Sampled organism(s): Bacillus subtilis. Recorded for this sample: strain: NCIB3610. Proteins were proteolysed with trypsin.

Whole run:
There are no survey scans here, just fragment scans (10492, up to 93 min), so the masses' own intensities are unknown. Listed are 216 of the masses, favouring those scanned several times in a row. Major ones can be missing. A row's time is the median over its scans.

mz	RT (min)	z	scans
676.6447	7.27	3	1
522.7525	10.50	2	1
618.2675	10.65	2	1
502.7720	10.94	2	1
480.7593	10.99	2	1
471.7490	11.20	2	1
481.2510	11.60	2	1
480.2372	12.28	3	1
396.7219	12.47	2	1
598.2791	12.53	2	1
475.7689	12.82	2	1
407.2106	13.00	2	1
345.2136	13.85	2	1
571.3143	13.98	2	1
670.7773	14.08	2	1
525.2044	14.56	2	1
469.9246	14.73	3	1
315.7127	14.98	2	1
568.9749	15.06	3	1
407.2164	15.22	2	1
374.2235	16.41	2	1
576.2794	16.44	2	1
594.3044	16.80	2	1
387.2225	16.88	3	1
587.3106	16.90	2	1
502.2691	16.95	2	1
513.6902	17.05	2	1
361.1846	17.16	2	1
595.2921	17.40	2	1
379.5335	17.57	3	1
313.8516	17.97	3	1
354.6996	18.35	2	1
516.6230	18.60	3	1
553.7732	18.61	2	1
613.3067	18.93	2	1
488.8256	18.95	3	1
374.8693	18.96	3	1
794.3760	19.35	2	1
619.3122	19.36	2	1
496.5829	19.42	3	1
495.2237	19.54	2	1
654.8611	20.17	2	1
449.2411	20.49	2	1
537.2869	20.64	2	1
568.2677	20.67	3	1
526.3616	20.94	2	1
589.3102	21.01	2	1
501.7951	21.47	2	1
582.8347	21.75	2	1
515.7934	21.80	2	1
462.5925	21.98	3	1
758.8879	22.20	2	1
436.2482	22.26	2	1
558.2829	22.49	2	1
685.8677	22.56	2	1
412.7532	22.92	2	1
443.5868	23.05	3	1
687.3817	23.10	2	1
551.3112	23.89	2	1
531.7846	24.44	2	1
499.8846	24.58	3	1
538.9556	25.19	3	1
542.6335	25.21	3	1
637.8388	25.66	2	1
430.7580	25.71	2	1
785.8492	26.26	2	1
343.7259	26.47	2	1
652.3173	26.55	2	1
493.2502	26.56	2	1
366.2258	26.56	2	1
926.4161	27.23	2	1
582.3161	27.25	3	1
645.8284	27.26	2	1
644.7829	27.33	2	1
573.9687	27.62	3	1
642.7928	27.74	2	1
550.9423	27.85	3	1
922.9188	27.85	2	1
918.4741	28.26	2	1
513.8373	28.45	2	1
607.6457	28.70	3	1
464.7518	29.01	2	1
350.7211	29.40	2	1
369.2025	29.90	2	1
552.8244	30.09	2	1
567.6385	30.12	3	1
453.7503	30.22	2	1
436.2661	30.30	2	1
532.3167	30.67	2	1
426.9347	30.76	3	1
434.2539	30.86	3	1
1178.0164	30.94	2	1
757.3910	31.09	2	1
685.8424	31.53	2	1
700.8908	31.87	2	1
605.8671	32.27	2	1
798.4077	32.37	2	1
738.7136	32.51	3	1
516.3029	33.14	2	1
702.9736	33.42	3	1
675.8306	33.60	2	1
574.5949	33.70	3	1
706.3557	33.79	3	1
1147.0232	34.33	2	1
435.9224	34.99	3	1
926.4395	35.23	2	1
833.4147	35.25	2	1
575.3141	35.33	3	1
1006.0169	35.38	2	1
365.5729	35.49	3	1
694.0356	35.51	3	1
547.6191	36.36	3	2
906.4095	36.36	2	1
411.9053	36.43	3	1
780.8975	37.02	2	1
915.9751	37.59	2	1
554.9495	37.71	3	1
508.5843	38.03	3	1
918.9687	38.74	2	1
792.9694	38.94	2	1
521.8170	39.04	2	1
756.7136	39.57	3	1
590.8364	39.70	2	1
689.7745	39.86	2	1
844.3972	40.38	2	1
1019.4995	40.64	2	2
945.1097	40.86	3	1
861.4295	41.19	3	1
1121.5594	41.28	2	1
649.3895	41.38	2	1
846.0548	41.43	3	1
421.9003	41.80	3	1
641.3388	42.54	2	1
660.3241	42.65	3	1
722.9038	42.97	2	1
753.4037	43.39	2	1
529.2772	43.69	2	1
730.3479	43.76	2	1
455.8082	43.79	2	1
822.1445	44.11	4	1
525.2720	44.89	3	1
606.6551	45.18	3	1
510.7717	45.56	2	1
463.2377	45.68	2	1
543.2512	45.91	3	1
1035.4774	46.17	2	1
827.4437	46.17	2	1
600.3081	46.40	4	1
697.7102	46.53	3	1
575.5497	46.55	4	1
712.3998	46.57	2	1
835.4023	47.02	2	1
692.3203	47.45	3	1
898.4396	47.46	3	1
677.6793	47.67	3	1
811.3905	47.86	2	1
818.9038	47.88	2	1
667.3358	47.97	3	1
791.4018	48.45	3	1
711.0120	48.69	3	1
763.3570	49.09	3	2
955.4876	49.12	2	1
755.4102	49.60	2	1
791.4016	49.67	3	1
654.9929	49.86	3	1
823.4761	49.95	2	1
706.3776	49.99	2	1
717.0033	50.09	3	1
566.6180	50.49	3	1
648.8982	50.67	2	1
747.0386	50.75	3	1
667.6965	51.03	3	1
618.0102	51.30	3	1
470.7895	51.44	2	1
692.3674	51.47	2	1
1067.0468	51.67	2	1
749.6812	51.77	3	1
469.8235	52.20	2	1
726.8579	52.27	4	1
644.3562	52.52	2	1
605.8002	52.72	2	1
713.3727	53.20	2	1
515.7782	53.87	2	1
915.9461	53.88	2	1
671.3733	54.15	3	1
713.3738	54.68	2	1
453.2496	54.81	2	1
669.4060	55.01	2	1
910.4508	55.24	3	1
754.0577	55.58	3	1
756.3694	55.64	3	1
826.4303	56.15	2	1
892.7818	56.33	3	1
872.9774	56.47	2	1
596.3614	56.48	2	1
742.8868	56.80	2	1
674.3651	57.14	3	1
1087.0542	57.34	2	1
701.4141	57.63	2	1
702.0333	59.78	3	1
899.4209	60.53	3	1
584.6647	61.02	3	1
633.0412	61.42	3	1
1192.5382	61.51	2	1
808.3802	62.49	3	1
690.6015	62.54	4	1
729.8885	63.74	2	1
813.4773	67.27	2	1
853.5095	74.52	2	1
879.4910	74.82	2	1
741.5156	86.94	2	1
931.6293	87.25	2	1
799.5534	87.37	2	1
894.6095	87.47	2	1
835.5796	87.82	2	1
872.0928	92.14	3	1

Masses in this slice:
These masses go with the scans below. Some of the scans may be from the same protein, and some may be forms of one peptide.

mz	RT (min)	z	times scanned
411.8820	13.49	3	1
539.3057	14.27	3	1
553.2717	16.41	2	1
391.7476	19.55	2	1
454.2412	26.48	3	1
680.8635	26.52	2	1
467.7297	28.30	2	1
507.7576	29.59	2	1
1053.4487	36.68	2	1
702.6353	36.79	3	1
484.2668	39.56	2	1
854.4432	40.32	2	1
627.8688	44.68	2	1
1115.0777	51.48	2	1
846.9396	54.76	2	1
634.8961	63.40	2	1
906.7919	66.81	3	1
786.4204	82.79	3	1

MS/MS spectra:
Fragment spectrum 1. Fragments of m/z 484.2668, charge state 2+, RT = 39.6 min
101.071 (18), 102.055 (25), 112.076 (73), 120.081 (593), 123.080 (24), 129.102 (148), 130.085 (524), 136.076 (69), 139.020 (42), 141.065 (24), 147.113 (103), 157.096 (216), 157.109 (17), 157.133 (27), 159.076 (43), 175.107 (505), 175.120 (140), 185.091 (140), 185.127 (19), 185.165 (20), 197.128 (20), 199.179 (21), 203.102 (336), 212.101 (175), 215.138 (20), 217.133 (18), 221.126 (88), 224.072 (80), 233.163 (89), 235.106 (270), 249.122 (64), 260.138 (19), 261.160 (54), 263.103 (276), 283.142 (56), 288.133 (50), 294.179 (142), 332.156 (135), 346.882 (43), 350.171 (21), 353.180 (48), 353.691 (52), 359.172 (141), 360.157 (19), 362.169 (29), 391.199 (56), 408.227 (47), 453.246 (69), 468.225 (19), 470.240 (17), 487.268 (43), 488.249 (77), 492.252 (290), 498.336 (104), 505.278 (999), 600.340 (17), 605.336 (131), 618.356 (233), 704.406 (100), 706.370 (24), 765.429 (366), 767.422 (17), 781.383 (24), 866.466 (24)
Likeliest peptide: TTFLPNFK
Estimated probability: 0.99
Alternative assignments: none found
Fragment ions: 147.113 [y1]; 294.179 [y2]; 408.227 [y3]; 505.278 [y4]; 618.356 [y5]; 765.429 [y6]; 866.466 [y7]; 203.102 [b2]; 350.171 [b3]; 129.102 [y1-H2O]; 130.085 [y1-NH3]; 391.199 [y3-NH3]; 487.268 [y4-H2O]; 488.249 [y4-NH3]; 185.091 [b2-H2O]; 332.156 [b3-H2O]; 175.107 [a2]; 212.101 [internal-PN]; 221.126 [internal-TF-CO]; 233.163 [internal-FL-CO]; 249.122 [internal-TF]; 261.160 [internal-FL]; 359.172 [internal-PNF]; 120.081 [imm F]

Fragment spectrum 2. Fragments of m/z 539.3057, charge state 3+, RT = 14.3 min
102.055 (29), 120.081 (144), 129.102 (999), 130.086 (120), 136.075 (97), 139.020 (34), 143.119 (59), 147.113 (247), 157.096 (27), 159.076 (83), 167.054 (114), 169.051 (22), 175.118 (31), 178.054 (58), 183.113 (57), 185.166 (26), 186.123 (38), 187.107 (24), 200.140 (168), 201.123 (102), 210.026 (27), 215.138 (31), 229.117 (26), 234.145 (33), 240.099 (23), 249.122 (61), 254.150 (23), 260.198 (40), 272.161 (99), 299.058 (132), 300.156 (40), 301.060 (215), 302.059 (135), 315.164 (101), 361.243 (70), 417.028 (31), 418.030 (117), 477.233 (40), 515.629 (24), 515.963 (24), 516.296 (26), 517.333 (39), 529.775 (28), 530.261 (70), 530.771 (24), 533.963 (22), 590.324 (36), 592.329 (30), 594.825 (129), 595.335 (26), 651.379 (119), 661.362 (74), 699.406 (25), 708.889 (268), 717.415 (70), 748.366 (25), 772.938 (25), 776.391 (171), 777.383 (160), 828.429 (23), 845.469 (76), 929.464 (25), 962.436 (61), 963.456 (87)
Likeliest peptide: AKDLGTGKEQNITIK
Estimated probability: 0.99
Alternative assignments: none found
Fragment ions: 147.113 [y1]; 260.198 [y2]; 361.243 [y3]; 845.469 [y7]; 594.825 [y11(2+)]; 651.379 [y12(2+)]; 708.889 [y13(2+)]; 772.938 [y14(2+)]; 515.629 [y14(3+)]; 200.140 [b2]; 315.164 [b3]; 129.102 [y1-H2O]; 130.086 [y1-NH3]; 699.406 [y6-NH3]; 183.113 [b2-NH3]; 254.150 [internal-LGT-H2O]; 272.161 [internal-LGT]; 102.055 [imm E]; 515.963 [y14(3+) M+1]; 516.296 [y14(3+) M+2]

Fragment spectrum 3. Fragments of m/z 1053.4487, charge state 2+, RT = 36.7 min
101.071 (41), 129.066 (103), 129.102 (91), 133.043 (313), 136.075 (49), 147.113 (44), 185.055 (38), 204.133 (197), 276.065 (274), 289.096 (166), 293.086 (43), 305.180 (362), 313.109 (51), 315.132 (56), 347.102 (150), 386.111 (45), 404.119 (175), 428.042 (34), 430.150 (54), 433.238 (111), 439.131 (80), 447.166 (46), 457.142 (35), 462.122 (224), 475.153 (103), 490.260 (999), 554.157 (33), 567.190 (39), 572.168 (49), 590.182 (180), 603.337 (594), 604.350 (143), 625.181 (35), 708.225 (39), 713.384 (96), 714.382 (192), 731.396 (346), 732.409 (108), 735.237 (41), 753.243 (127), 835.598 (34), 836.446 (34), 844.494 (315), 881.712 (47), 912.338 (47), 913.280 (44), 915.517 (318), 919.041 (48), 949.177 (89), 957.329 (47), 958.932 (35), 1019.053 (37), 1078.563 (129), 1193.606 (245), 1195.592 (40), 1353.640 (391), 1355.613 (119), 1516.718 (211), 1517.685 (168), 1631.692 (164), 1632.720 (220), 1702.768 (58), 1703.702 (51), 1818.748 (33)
Likeliest peptide: GAC[Carbamidomethyl]DADYC[Carbamidomethyl]DYALQIGQTGK
Estimated probability: 0.99
Alternative assignments: none found
Fragment ions: 147.113 [y1]; 204.133 [y2]; 305.180 [y3]; 433.238 [y4]; 490.260 [y5]; 603.337 [y6]; 731.396 [y7]; 844.494 [y8]; 915.517 [y9]; 1078.563 [y10]; 1193.606 [y11]; 1353.640 [y12]; 1516.718 [y13]; 1702.768 [y15]; 129.066 [b2]; 289.096 [b3]; 404.119 [b4]; 475.153 [b5]; 590.182 [b6]; 753.243 [b7]; 913.280 [b8]; 129.102 [y1-H2O]; 713.384 [y7-H2O]; 714.382 [y7-NH3]; 386.111 [b4-H2O]; 457.142 [b5-H2O]; 572.168 [b6-H2O]; 735.237 [b7-H2O]; 101.071 [a2]; 447.166 [a5]; 276.065 [internal-C[Carbamidomethyl]D]; 347.102 [internal-AC[Carbamidomethyl]D]; 133.043 [imm C(cam)]; 136.075 [imm Y]

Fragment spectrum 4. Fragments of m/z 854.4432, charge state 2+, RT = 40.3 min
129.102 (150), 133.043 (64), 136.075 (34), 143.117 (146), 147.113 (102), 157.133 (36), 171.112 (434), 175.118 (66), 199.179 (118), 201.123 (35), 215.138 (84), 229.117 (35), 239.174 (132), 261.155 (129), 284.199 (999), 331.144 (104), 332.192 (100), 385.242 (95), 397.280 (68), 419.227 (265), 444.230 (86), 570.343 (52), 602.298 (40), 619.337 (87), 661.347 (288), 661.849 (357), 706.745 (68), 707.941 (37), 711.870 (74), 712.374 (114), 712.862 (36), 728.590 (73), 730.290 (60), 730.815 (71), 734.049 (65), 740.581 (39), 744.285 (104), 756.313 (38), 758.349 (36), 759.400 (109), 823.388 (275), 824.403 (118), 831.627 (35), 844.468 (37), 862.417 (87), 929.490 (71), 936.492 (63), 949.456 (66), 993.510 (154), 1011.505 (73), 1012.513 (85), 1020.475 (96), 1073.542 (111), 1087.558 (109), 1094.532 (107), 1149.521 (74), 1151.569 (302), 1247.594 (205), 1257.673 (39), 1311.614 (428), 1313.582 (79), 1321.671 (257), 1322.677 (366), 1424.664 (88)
Likeliest peptide: GILIC[Carbamidomethyl]GTGIGM[Oxidation]SISANK
Estimated probability: 0.99
Alternative assignments: none found
Fragment ions: 147.113 [y1]; 261.155 [y2]; 332.192 [y3]; 419.227 [y4]; 619.337 [y6]; 823.388 [y8]; 936.492 [y9]; 993.510 [y10]; 1094.532 [y11]; 1151.569 [y12]; 1311.614 [y13]; 1424.664 [y14]; 171.112 [b2]; 284.199 [b3]; 397.280 [b4]; 129.102 [y1-H2O]; 759.400 [y8-CH4SO]; 1247.594 [y13-CH4SO]; 143.117 [a2]; 201.123 [internal-SI]; 331.144 [internal-IC[Carbamidomethyl]G]; 444.230 [internal-LIC[Carbamidomethyl]G]; 133.043 [imm C(cam)]

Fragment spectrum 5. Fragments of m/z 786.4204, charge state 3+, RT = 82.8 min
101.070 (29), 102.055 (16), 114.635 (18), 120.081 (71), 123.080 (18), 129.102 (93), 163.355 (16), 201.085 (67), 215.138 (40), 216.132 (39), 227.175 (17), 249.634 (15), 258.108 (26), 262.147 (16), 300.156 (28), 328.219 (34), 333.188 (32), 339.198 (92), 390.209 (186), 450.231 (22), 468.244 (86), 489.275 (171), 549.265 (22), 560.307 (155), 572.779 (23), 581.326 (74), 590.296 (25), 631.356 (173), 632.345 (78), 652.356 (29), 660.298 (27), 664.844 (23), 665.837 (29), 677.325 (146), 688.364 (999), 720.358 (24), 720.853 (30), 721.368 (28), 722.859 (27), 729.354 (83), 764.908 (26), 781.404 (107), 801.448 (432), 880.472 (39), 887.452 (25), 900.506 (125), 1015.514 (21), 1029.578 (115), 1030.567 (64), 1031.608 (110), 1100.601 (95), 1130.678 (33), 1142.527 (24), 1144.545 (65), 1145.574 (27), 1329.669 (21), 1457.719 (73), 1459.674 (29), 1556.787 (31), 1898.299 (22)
Likeliest peptide: SKEGFQPLQELAEVLGAAVGASR
Estimated probability: 0.99
Alternative assignments: none found
Fragment ions: 262.147 [y2]; 333.188 [y3]; 390.209 [y4]; 489.275 [y5]; 560.307 [y6]; 631.356 [y7]; 688.364 [y8]; 801.448 [y9]; 900.506 [y10]; 1029.578 [y11]; 1100.601 [y12]; 216.132 [b2]; 549.265 [b5]; 677.325 [b6]; 887.452 [b8]; 1015.514 [b9]; 1144.545 [b10]; 572.779 [b10(2+)]; 664.844 [b12(2+)]; 1457.719 [b13]; 729.354 [b13(2+)]; 1556.787 [b14]; 660.298 [b6-NH3]; 720.358 [b13-H2O(2+)]; 720.853 [b13-NH3(2+)]; 201.085 [internal-AE]; 258.108 [internal-QE]; 300.156 [internal-AEV]; 339.198 [internal-QPL]; 468.244 [internal-PLQE]; 581.326 [internal-PLQEL]; 101.070 [imm Q]; 102.055 [imm E]; 120.081 [imm F]

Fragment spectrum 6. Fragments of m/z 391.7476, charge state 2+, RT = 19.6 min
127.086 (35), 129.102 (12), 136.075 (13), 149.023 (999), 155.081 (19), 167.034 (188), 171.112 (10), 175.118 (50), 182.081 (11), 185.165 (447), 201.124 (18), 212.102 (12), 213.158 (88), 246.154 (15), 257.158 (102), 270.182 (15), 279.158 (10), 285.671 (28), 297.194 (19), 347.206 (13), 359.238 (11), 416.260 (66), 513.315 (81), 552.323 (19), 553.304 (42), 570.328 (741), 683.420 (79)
Likeliest peptide: VIGPGLAR
Estimated probability: 0.99
Alternative assignments: none found
Fragment ions: 175.118 [y1]; 246.154 [y2]; 359.238 [y3]; 416.260 [y4]; 513.315 [y5]; 257.158 [y5(2+)]; 570.328 [y6]; 285.671 [y6(2+)]; 683.420 [y7]; 213.158 [b2]; 270.182 [b3]; 553.304 [y6-NH3]; 185.165 [a2]; 127.086 [internal-GP-CO]; 155.081 [internal-GP]; 171.112 [internal-IG]; 212.102 [internal-GPG]

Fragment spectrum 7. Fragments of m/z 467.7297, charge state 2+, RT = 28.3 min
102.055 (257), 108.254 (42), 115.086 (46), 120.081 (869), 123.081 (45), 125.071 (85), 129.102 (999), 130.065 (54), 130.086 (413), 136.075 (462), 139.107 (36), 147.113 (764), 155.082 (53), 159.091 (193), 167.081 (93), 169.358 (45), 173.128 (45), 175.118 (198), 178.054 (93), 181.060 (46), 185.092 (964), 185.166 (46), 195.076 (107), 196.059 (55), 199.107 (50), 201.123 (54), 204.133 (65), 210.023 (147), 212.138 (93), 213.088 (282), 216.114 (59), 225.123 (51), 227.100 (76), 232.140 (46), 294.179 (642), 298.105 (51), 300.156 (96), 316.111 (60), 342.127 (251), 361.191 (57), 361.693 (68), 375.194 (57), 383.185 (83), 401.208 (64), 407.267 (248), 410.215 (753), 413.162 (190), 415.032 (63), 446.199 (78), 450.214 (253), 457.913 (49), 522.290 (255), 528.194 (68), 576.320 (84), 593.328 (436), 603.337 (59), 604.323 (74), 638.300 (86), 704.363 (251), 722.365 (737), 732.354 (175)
Likeliest peptide: DPEADIFK
Estimated probability: 0.99
Alternative assignments: none found
Fragment ions: 147.113 [y1]; 294.179 [y2]; 407.267 [y3]; 522.290 [y4]; 593.328 [y5]; 722.365 [y6]; 361.693 [y6(2+)]; 410.215 [y7(2+)]; 213.088 [b2]; 342.127 [b3]; 413.162 [b4]; 528.194 [b5]; 129.102 [y1-H2O]; 130.086 [y1-NH3]; 704.363 [y6-H2O]; 401.208 [y7-H2O(2+)]; 195.076 [b2-H2O]; 185.092 [a2]; 199.107 [internal-PE-CO]; 227.100 [internal-PE]; 298.105 [internal-EAD-H2O]; 300.156 [internal-ADI]; 316.111 [internal-EAD]; 102.055 [imm E]; 120.081 [imm F]

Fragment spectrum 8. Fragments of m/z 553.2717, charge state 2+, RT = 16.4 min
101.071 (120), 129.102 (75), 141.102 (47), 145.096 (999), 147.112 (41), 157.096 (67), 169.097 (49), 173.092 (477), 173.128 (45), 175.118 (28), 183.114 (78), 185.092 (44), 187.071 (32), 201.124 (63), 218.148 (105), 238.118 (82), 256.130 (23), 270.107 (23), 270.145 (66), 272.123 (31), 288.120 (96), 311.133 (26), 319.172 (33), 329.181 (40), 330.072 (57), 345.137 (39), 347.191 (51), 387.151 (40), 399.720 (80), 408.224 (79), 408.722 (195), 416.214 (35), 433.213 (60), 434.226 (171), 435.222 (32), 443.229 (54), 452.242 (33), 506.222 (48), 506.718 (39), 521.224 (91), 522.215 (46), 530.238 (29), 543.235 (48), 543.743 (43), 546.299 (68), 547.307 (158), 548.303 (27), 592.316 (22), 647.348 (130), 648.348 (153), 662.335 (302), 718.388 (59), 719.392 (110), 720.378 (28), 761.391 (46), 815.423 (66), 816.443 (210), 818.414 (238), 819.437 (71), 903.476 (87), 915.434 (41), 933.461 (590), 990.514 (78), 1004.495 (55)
Likeliest peptide: TADGVDLSEAK
Estimated probability: 0.99
Alternative assignments: none found
Fragment ions: 147.112 [y1]; 218.148 [y2]; 347.191 [y3]; 434.226 [y4]; 547.307 [y5]; 662.335 [y6]; 761.391 [y7]; 818.414 [y8]; 933.461 [y9]; 1004.495 [y10]; 173.092 [b2]; 288.120 [b3]; 345.137 [b4]; 129.102 [y1-H2O]; 201.124 [y2-NH3]; 329.181 [y3-H2O]; 416.214 [y4-H2O]; 915.434 [y9-H2O]; 270.107 [b3-H2O]; 145.096 [a2]; 157.096 [internal-GV]; 187.071 [internal-AD]; 272.123 [internal-DGV]; 387.151 [internal-DGVD]

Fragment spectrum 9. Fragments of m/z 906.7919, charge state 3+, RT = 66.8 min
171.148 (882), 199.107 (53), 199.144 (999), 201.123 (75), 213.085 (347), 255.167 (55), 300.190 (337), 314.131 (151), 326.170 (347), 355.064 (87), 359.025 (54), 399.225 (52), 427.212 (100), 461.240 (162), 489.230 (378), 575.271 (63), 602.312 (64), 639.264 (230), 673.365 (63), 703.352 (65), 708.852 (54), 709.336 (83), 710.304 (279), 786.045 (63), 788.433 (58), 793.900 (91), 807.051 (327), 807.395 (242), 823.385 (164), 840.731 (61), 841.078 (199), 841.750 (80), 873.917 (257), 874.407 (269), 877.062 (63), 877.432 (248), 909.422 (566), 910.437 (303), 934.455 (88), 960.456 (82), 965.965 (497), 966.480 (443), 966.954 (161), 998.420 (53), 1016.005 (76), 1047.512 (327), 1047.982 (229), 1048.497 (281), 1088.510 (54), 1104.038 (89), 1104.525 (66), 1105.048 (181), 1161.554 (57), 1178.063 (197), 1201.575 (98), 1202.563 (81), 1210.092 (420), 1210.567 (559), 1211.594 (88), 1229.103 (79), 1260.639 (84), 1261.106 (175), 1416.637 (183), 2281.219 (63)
Likeliest peptide: VVTPDLYIAC[Carbamidomethyl]GISGAIQHLAGM[Oxidation]SNSK
Estimated probability: 0.99
Alternative assignments: none found
Fragment ions: 639.264 [y6]; 710.304 [y7]; 823.385 [y8]; 960.456 [y9]; 1088.510 [y10]; 708.852 [y14(2+)]; 793.900 [y16(2+)]; 873.917 [y17(2+)]; 909.422 [y18(2+)]; 965.965 [y19(2+)]; 1047.512 [y20(2+)]; 1104.038 [y21(2+)]; 1161.554 [y22(2+)]; 1210.092 [y23(2+)]; 1260.639 [y24(2+)]; 199.144 [b2]; 300.190 [b3]; 788.433 [b7]; 877.432 [y18-CH4SO(2+)]; 1201.575 [y23-NH3(2+)]; 171.148 [a2]; 199.107 [internal-TP]; 201.123 [internal-VT]; 213.085 [internal-PD]; 314.131 [internal-TPD]; 326.170 [internal-PDL]; 489.230 [internal-PDLY]

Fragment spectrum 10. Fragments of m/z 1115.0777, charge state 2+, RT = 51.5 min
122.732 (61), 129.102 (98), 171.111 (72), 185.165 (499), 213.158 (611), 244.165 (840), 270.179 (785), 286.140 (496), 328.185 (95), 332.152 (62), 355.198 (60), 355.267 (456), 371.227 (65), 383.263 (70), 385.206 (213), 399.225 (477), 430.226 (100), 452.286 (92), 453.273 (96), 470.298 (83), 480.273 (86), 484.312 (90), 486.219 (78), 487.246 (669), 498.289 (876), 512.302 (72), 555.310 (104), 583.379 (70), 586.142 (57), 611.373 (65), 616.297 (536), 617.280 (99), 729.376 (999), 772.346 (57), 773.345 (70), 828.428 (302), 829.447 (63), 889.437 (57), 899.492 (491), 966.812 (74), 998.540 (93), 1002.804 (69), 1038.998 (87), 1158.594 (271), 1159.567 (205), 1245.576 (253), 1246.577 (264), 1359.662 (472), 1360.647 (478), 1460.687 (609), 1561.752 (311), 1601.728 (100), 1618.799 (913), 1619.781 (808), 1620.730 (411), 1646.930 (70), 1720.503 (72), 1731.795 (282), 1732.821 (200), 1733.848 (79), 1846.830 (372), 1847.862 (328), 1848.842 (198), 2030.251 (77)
Likeliest peptide: VIGIDLGTTNSC[Carbamidomethyl]VAVLEGGEPK
Estimated probability: 0.99
Alternative assignments: none found
Fragment ions: 244.165 [y2]; 430.226 [y4]; 487.246 [y5]; 616.297 [y6]; 729.376 [y7]; 828.428 [y8]; 899.492 [y9]; 998.540 [y10]; 1158.594 [y11]; 1359.662 [y13]; 1460.687 [y14]; 1561.752 [y15]; 1618.799 [y16]; 213.158 [b2]; 270.179 [b3]; 383.263 [b4]; 498.289 [b5]; 611.373 [b6]; 129.102 [y1-H2O]; 355.198 [y3-H2O]; 1601.728 [y16-NH3]; 480.273 [b5-H2O]; 185.165 [a2]; 355.267 [a4]; 470.298 [a5]; 583.379 [a6]; 171.111 [internal-IG]; 286.140 [internal-GID]; 399.225 [internal-IGID]

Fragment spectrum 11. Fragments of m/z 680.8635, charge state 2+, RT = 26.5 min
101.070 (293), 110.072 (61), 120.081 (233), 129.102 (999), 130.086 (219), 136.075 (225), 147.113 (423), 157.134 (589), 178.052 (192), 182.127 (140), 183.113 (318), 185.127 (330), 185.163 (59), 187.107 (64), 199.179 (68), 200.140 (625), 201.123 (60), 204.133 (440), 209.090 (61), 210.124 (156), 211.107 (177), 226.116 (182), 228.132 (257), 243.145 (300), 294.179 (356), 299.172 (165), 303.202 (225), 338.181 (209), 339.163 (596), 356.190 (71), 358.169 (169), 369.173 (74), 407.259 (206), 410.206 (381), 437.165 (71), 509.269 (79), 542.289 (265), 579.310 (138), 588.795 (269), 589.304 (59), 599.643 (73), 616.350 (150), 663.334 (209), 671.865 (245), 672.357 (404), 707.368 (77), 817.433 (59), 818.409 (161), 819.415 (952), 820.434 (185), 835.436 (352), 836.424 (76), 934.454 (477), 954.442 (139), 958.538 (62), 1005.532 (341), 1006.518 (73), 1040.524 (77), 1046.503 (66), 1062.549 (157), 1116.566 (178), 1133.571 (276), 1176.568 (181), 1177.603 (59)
Against scan 7, this peptide measures about 426.27 Da heavier. Recurring here: scan 7's y1, y2, y3 and y7(2+). Shifted by that mass: scan 7's b5 to 954.442 (b9 here).
Likeliest peptide: AINKDPEADIFK
Estimated probability: 0.90
Alternative assignments: none found
Fragment ions: 147.113 [y1]; 294.179 [y2]; 407.259 [y3]; 819.415 [y7]; 410.206 [y7(2+)]; 934.454 [y8]; 1062.549 [y9]; 1176.568 [y10]; 588.795 [y10(2+)]; 185.127 [b2]; 299.172 [b3]; 542.289 [b5]; 954.442 [b9]; 129.102 [y1-H2O]; 130.086 [y1-NH3]; 157.134 [a2]; 671.865 [p-H2O(2+)]; 672.357 [p-NH3(2+)]; 358.169 [internal-NKD]; 120.081 [imm F]

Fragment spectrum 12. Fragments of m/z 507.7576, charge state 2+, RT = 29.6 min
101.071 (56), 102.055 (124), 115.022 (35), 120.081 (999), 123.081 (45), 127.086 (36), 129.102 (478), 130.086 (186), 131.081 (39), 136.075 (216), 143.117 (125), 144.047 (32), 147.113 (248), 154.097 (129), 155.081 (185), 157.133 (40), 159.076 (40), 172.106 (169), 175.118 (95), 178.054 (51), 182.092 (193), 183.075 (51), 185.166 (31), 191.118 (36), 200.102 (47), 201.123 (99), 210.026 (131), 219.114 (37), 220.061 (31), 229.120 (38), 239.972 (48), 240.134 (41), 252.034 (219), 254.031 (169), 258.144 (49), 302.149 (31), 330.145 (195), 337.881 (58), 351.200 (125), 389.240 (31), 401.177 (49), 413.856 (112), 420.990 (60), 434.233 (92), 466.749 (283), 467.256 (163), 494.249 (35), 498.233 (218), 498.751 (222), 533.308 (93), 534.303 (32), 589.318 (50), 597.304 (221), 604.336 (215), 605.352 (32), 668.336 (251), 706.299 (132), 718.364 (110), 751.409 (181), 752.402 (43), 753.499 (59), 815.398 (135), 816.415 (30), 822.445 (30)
Likeliest peptide: QAFAVM[Oxidation]GFK
Estimated probability: 0.99
Alternative assignments: none found
Fragment ions: 147.113 [y1]; 351.200 [y3]; 498.233 [y4]; 597.304 [y5]; 668.336 [y6]; 815.398 [y7]; 200.102 [b2]; 129.102 [y1-H2O]; 130.086 [y1-NH3]; 434.233 [y4-CH4SO]; 604.336 [y6-CH4SO]; 751.409 [y7-CH4SO]; 822.445 [y8-CH4SO]; 182.092 [b2-H2O]; 183.075 [b2-NH3]; 330.145 [b3-NH3]; 401.177 [b4-NH3]; 101.071 [a1]; 172.106 [a2]; 498.751 [p-H2O(2+)]; 120.081 [imm F]

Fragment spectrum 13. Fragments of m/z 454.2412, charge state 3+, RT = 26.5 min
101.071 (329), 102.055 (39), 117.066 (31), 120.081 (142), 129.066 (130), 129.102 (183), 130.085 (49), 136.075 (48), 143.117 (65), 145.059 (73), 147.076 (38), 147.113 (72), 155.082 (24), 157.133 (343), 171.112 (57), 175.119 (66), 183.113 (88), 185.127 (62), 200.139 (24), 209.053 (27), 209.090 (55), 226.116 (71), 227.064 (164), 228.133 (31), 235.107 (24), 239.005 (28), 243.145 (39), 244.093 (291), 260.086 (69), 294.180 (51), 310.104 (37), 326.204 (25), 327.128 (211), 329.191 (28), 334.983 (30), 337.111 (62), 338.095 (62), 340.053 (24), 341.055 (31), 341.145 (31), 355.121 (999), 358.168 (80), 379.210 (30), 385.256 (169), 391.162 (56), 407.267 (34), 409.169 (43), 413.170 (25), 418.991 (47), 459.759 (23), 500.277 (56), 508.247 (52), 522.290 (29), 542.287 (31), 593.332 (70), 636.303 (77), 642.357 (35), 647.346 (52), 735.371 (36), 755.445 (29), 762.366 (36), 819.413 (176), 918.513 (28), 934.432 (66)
The same neutral mass as scan 11, at another charge and at about the same time. Recurring here: that scan's b2, b5, y1, y2, y3 and y7.
Likeliest peptide: AINKDPEADIFK
Estimated probability: 0.95
Alternative assignments: none found
Fragment ions: 147.113 [y1]; 294.180 [y2]; 407.267 [y3]; 522.290 [y4]; 593.332 [y5]; 819.413 [y7]; 185.127 [b2]; 542.287 [b5]; 129.102 [y1-H2O]; 130.085 [y1-NH3]; 157.133 [a2]; 102.055 [imm E]; 120.081 [imm F]

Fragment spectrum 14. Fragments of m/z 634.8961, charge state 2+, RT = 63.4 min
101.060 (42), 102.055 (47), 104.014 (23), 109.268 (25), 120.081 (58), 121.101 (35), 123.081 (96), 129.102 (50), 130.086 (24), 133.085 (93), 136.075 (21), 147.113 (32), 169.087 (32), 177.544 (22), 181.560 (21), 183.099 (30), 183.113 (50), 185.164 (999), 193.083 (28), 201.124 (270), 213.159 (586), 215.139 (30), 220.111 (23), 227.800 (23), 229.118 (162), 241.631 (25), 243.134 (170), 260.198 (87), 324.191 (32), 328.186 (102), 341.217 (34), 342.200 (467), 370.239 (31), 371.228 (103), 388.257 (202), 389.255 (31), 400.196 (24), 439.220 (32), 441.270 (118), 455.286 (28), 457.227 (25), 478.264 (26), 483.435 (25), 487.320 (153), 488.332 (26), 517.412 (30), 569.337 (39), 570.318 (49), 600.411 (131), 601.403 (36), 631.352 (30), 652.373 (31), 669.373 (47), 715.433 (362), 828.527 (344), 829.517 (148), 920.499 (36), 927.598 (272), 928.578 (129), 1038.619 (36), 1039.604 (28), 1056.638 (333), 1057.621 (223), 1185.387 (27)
Likeliest peptide: VLEVLDLVQLK
Estimated probability: 0.99
Alternative assignments: none found
Fragment ions: 147.113 [y1]; 260.198 [y2]; 388.257 [y3]; 487.320 [y4]; 600.411 [y5]; 715.433 [y6]; 828.527 [y7]; 927.598 [y8]; 1056.638 [y9]; 213.159 [b2]; 342.200 [b3]; 441.270 [b4]; 669.373 [b6]; 129.102 [y1-H2O]; 130.086 [y1-NH3]; 371.228 [y3-NH3]; 455.286 [y8-H2O(2+)]; 1038.619 [y9-H2O]; 1039.604 [y9-NH3]; 324.191 [b3-H2O]; 185.164 [a2]; 201.124 [internal-EV-CO]; 215.139 [internal-LE-CO]; 229.118 [internal-EV]; 243.134 [internal-LE]; 328.186 [internal-VLD]; 341.217 [internal-LVQ]; 457.227 [internal-EVLD]; 102.055 [imm E]

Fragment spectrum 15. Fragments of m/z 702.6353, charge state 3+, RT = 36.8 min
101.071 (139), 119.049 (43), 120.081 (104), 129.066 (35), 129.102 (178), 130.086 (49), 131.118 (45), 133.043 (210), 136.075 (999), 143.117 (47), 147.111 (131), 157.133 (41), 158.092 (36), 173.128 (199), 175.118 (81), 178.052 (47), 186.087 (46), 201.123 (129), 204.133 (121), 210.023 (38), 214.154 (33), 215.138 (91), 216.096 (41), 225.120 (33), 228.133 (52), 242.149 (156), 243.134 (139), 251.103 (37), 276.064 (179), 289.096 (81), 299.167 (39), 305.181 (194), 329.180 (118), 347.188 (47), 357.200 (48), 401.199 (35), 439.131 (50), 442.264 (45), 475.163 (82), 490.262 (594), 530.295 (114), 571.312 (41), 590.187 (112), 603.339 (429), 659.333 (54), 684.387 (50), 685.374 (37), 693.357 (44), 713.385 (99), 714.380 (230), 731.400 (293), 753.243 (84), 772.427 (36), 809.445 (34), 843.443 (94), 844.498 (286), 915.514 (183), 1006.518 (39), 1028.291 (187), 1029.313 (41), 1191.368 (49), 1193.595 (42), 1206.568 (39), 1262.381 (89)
Same neutral mass as scan 3, at another charge and at about the same time. The peaks in common include scan 3's y2, y3, y5, y6, y7, y8, y9 and y11.
Likeliest peptide: GAC[Carbamidomethyl]DADYC[Carbamidomethyl]DYALQIGQTGK
Estimated probability: 0.99
Alternative assignments: none found
Fragment ions: 147.111 [y1]; 204.133 [y2]; 305.181 [y3]; 490.262 [y5]; 603.339 [y6]; 731.400 [y7]; 844.498 [y8]; 915.514 [y9]; 1193.595 [y11]; 129.066 [b2]; 289.096 [b3]; 475.163 [b5]; 590.187 [b6]; 753.243 [b7]; 1028.291 [b9]; 1191.368 [b10]; 129.102 [y1-H2O]; 130.086 [y1-NH3]; 713.385 [y7-H2O]; 714.380 [y7-NH3]; 357.200 [y7-H2O(2+)]; 101.071 [a2]; 158.092 [internal-GQ-CO]; 186.087 [internal-GQ]; 214.154 [internal-LQ-CO]; 242.149 [internal-LQ]; 276.064 [internal-C[Carbamidomethyl]D]; 133.043 [imm C(cam)]; 136.075 [imm Y]

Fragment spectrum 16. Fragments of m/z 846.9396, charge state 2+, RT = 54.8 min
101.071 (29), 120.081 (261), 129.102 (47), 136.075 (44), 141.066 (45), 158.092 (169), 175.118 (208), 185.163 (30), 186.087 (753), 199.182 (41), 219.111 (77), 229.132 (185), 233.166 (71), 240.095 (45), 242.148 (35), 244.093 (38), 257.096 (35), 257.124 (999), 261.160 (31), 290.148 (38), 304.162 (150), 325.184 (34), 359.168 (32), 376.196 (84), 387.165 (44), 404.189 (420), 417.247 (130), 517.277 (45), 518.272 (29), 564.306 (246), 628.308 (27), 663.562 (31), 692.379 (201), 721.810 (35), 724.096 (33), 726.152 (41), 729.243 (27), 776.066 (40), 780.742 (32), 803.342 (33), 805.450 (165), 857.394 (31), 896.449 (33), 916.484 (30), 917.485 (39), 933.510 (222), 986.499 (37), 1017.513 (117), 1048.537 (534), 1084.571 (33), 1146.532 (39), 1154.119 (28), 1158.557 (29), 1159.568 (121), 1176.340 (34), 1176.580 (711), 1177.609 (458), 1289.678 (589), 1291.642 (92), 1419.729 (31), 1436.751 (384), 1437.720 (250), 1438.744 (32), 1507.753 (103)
Likeliest peptide: NAAFIQDQLQFLER
Estimated probability: 0.99
Alternative assignments: none found
Fragment ions: 175.118 [y1]; 304.162 [y2]; 417.247 [y3]; 564.306 [y4]; 692.379 [y5]; 805.450 [y6]; 933.510 [y7]; 1048.537 [y8]; 1176.580 [y9]; 1289.678 [y10]; 1436.751 [y11]; 186.087 [b2]; 257.124 [b3]; 404.189 [b4]; 517.277 [b5]; 916.484 [y7-NH3]; 1159.568 [y9-NH3]; 1419.729 [y11-NH3]; 240.095 [b3-NH3]; 387.165 [b4-NH3]; 628.308 [b6-NH3]; 158.092 [a2]; 229.132 [a3]; 376.196 [a4]; 219.111 [internal-AF]; 242.148 [internal-IQ]; 244.093 [internal-QD]; 261.160 [internal-FI]; 290.148 [internal-AAF]; 101.071 [imm Q]; 120.081 [imm F]

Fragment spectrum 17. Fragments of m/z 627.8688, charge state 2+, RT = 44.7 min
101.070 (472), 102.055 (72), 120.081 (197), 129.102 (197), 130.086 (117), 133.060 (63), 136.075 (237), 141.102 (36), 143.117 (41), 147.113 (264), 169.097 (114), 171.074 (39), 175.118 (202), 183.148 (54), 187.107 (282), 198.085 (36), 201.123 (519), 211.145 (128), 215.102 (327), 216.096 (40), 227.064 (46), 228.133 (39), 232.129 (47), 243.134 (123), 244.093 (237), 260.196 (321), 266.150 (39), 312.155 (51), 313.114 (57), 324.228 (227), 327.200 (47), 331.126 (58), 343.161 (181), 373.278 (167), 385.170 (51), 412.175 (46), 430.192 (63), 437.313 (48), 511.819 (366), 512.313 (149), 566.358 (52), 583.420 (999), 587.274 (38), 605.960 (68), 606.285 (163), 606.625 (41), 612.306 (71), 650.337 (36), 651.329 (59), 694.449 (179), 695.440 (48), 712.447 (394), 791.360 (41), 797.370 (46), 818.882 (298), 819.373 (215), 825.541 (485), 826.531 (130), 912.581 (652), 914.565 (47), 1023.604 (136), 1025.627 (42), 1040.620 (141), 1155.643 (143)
Likeliest peptide: VDQSLEPLLLK
Estimated probability: 0.99
Alternative assignments: none found
Fragment ions: 147.113 [y1]; 260.196 [y2]; 373.278 [y3]; 583.420 [y5]; 712.447 [y6]; 825.541 [y7]; 912.581 [y8]; 1040.620 [y9]; 1155.643 [y10]; 215.102 [b2]; 343.161 [b3]; 430.192 [b4]; 129.102 [y1-H2O]; 130.086 [y1-NH3]; 694.449 [y6-H2O]; 695.440 [y6-NH3]; 1023.604 [y9-NH3]; 511.819 [y9-H2O(2+)]; 512.313 [y9-NH3(2+)]; 412.175 [b4-H2O]; 187.107 [a2]; 183.148 [internal-PL-CO]; 201.123 [internal-SL]; 211.145 [internal-PL]; 216.096 [internal-QS]; 243.134 [internal-LE]; 244.093 [internal-DQ]; 313.114 [internal-DQS-H2O]; 324.228 [internal-PLL]; 331.126 [internal-DQS]; 437.313 [internal-PLLL]; 101.070 [imm Q]; 102.055 [imm E]

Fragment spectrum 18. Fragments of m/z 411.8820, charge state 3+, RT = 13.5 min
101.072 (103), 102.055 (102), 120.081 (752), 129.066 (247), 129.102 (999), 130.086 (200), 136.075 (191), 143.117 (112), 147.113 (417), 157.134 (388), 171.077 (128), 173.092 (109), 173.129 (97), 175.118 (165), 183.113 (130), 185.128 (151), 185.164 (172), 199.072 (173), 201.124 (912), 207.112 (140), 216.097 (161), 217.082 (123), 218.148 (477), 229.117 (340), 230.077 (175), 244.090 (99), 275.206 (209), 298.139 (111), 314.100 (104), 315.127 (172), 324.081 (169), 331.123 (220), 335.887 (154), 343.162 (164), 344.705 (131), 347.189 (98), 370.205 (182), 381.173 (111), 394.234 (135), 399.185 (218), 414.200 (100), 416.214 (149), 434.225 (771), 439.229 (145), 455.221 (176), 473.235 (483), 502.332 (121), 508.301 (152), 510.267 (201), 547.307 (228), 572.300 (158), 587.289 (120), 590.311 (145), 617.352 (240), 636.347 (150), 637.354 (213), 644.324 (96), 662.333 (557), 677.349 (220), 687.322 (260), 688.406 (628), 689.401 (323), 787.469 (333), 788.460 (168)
Relative to scan 8, the neutral mass is about 128.10 Da heavier. Recurring here: that scan's y1, y2, y3, y4, y5 and y6. Shifted by that mass: scan 8's b3 to 416.214 (b4 here), b4 to 473.235 (b5 here).
Likeliest peptide: KTADGVDLSEAK
Estimated probability: 0.99
Alternative assignments: none found
Fragment ions: 147.113 [y1]; 218.148 [y2]; 347.189 [y3]; 434.225 [y4]; 547.307 [y5]; 662.333 [y6]; 416.214 [b4]; 473.235 [b5]; 572.300 [b6]; 687.322 [b7]; 129.102 [y1-H2O]; 130.086 [y1-NH3]; 201.124 [y2-NH3]; 644.324 [y6-H2O]; 399.185 [b4-NH3]; 455.221 [b5-H2O]; 244.090 [internal-ADG]; 343.162 [internal-ADGV]; 102.055 [imm E]

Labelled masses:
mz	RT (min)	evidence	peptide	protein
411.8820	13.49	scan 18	KTADGVDLSEAK	etfA
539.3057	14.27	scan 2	AKDLGTGKEQNITIK	dnaK
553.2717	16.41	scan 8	TADGVDLSEAK	etfA
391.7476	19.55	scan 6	VIGPGLAR	ywlF
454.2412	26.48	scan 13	AINKDPEADIFK	etfA
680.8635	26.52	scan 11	AINKDPEADIFK	etfA
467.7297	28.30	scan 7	DPEADIFK	etfA
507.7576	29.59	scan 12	QAFAVM[Oxidation]GFK	bshC
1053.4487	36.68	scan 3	GAC[Carbamidomethyl]DADYC[Carbamidomethyl]DYALQIGQTGK	etfA
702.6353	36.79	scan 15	GAC[Carbamidomethyl]DADYC[Carbamidomethyl]DYALQIGQTGK	etfA
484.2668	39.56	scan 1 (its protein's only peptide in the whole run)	TTFLPNFK	iolU (rests on one peptide)
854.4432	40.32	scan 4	GILIC[Carbamidomethyl]GTGIGM[Oxidation]SISANK	ywlF
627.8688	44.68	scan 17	VDQSLEPLLLK	bshC
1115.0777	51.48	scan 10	VIGIDLGTTNSC[Carbamidomethyl]VAVLEGGEPK	dnaK
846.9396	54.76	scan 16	NAAFIQDQLQFLER	bshC
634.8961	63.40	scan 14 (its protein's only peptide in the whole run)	VLEVLDLVQLK	ftsE (rests on one peptide)
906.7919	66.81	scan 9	VVTPDLYIAC[Carbamidomethyl]GISGAIQHLAGM[Oxidation]SNSK	etfA
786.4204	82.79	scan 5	SKEGFQPLQELAEVLGAAVGASR	etfA

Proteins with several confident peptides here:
- Scans 2 and 10: 2 peptides of Chaperone protein DnaK (dnaK, P17820). These scans cover residues 4-25 and 458-472 of its 611 residues.
- Scans 3, 5, 7, 8, 9, 11, 13, 15 and 18: 7 peptides of Electron transfer flavoprotein subunit alpha (etfA, P94551). These scans cover residues 193-204, 215-282 and 286-297 of its 325 residues.
- Scans 4 and 6: 2 peptides of Putative sugar phosphate isomerase YwlF (ywlF, P39156). These scans cover residues 62-78 and 111-118 of its 149 residues.
- Scans 12, 16 and 17: 3 peptides of Putative cysteine ligase BshC (bshC, P55342). These scans cover residues 362-370 and 447-471 of its 539 residues.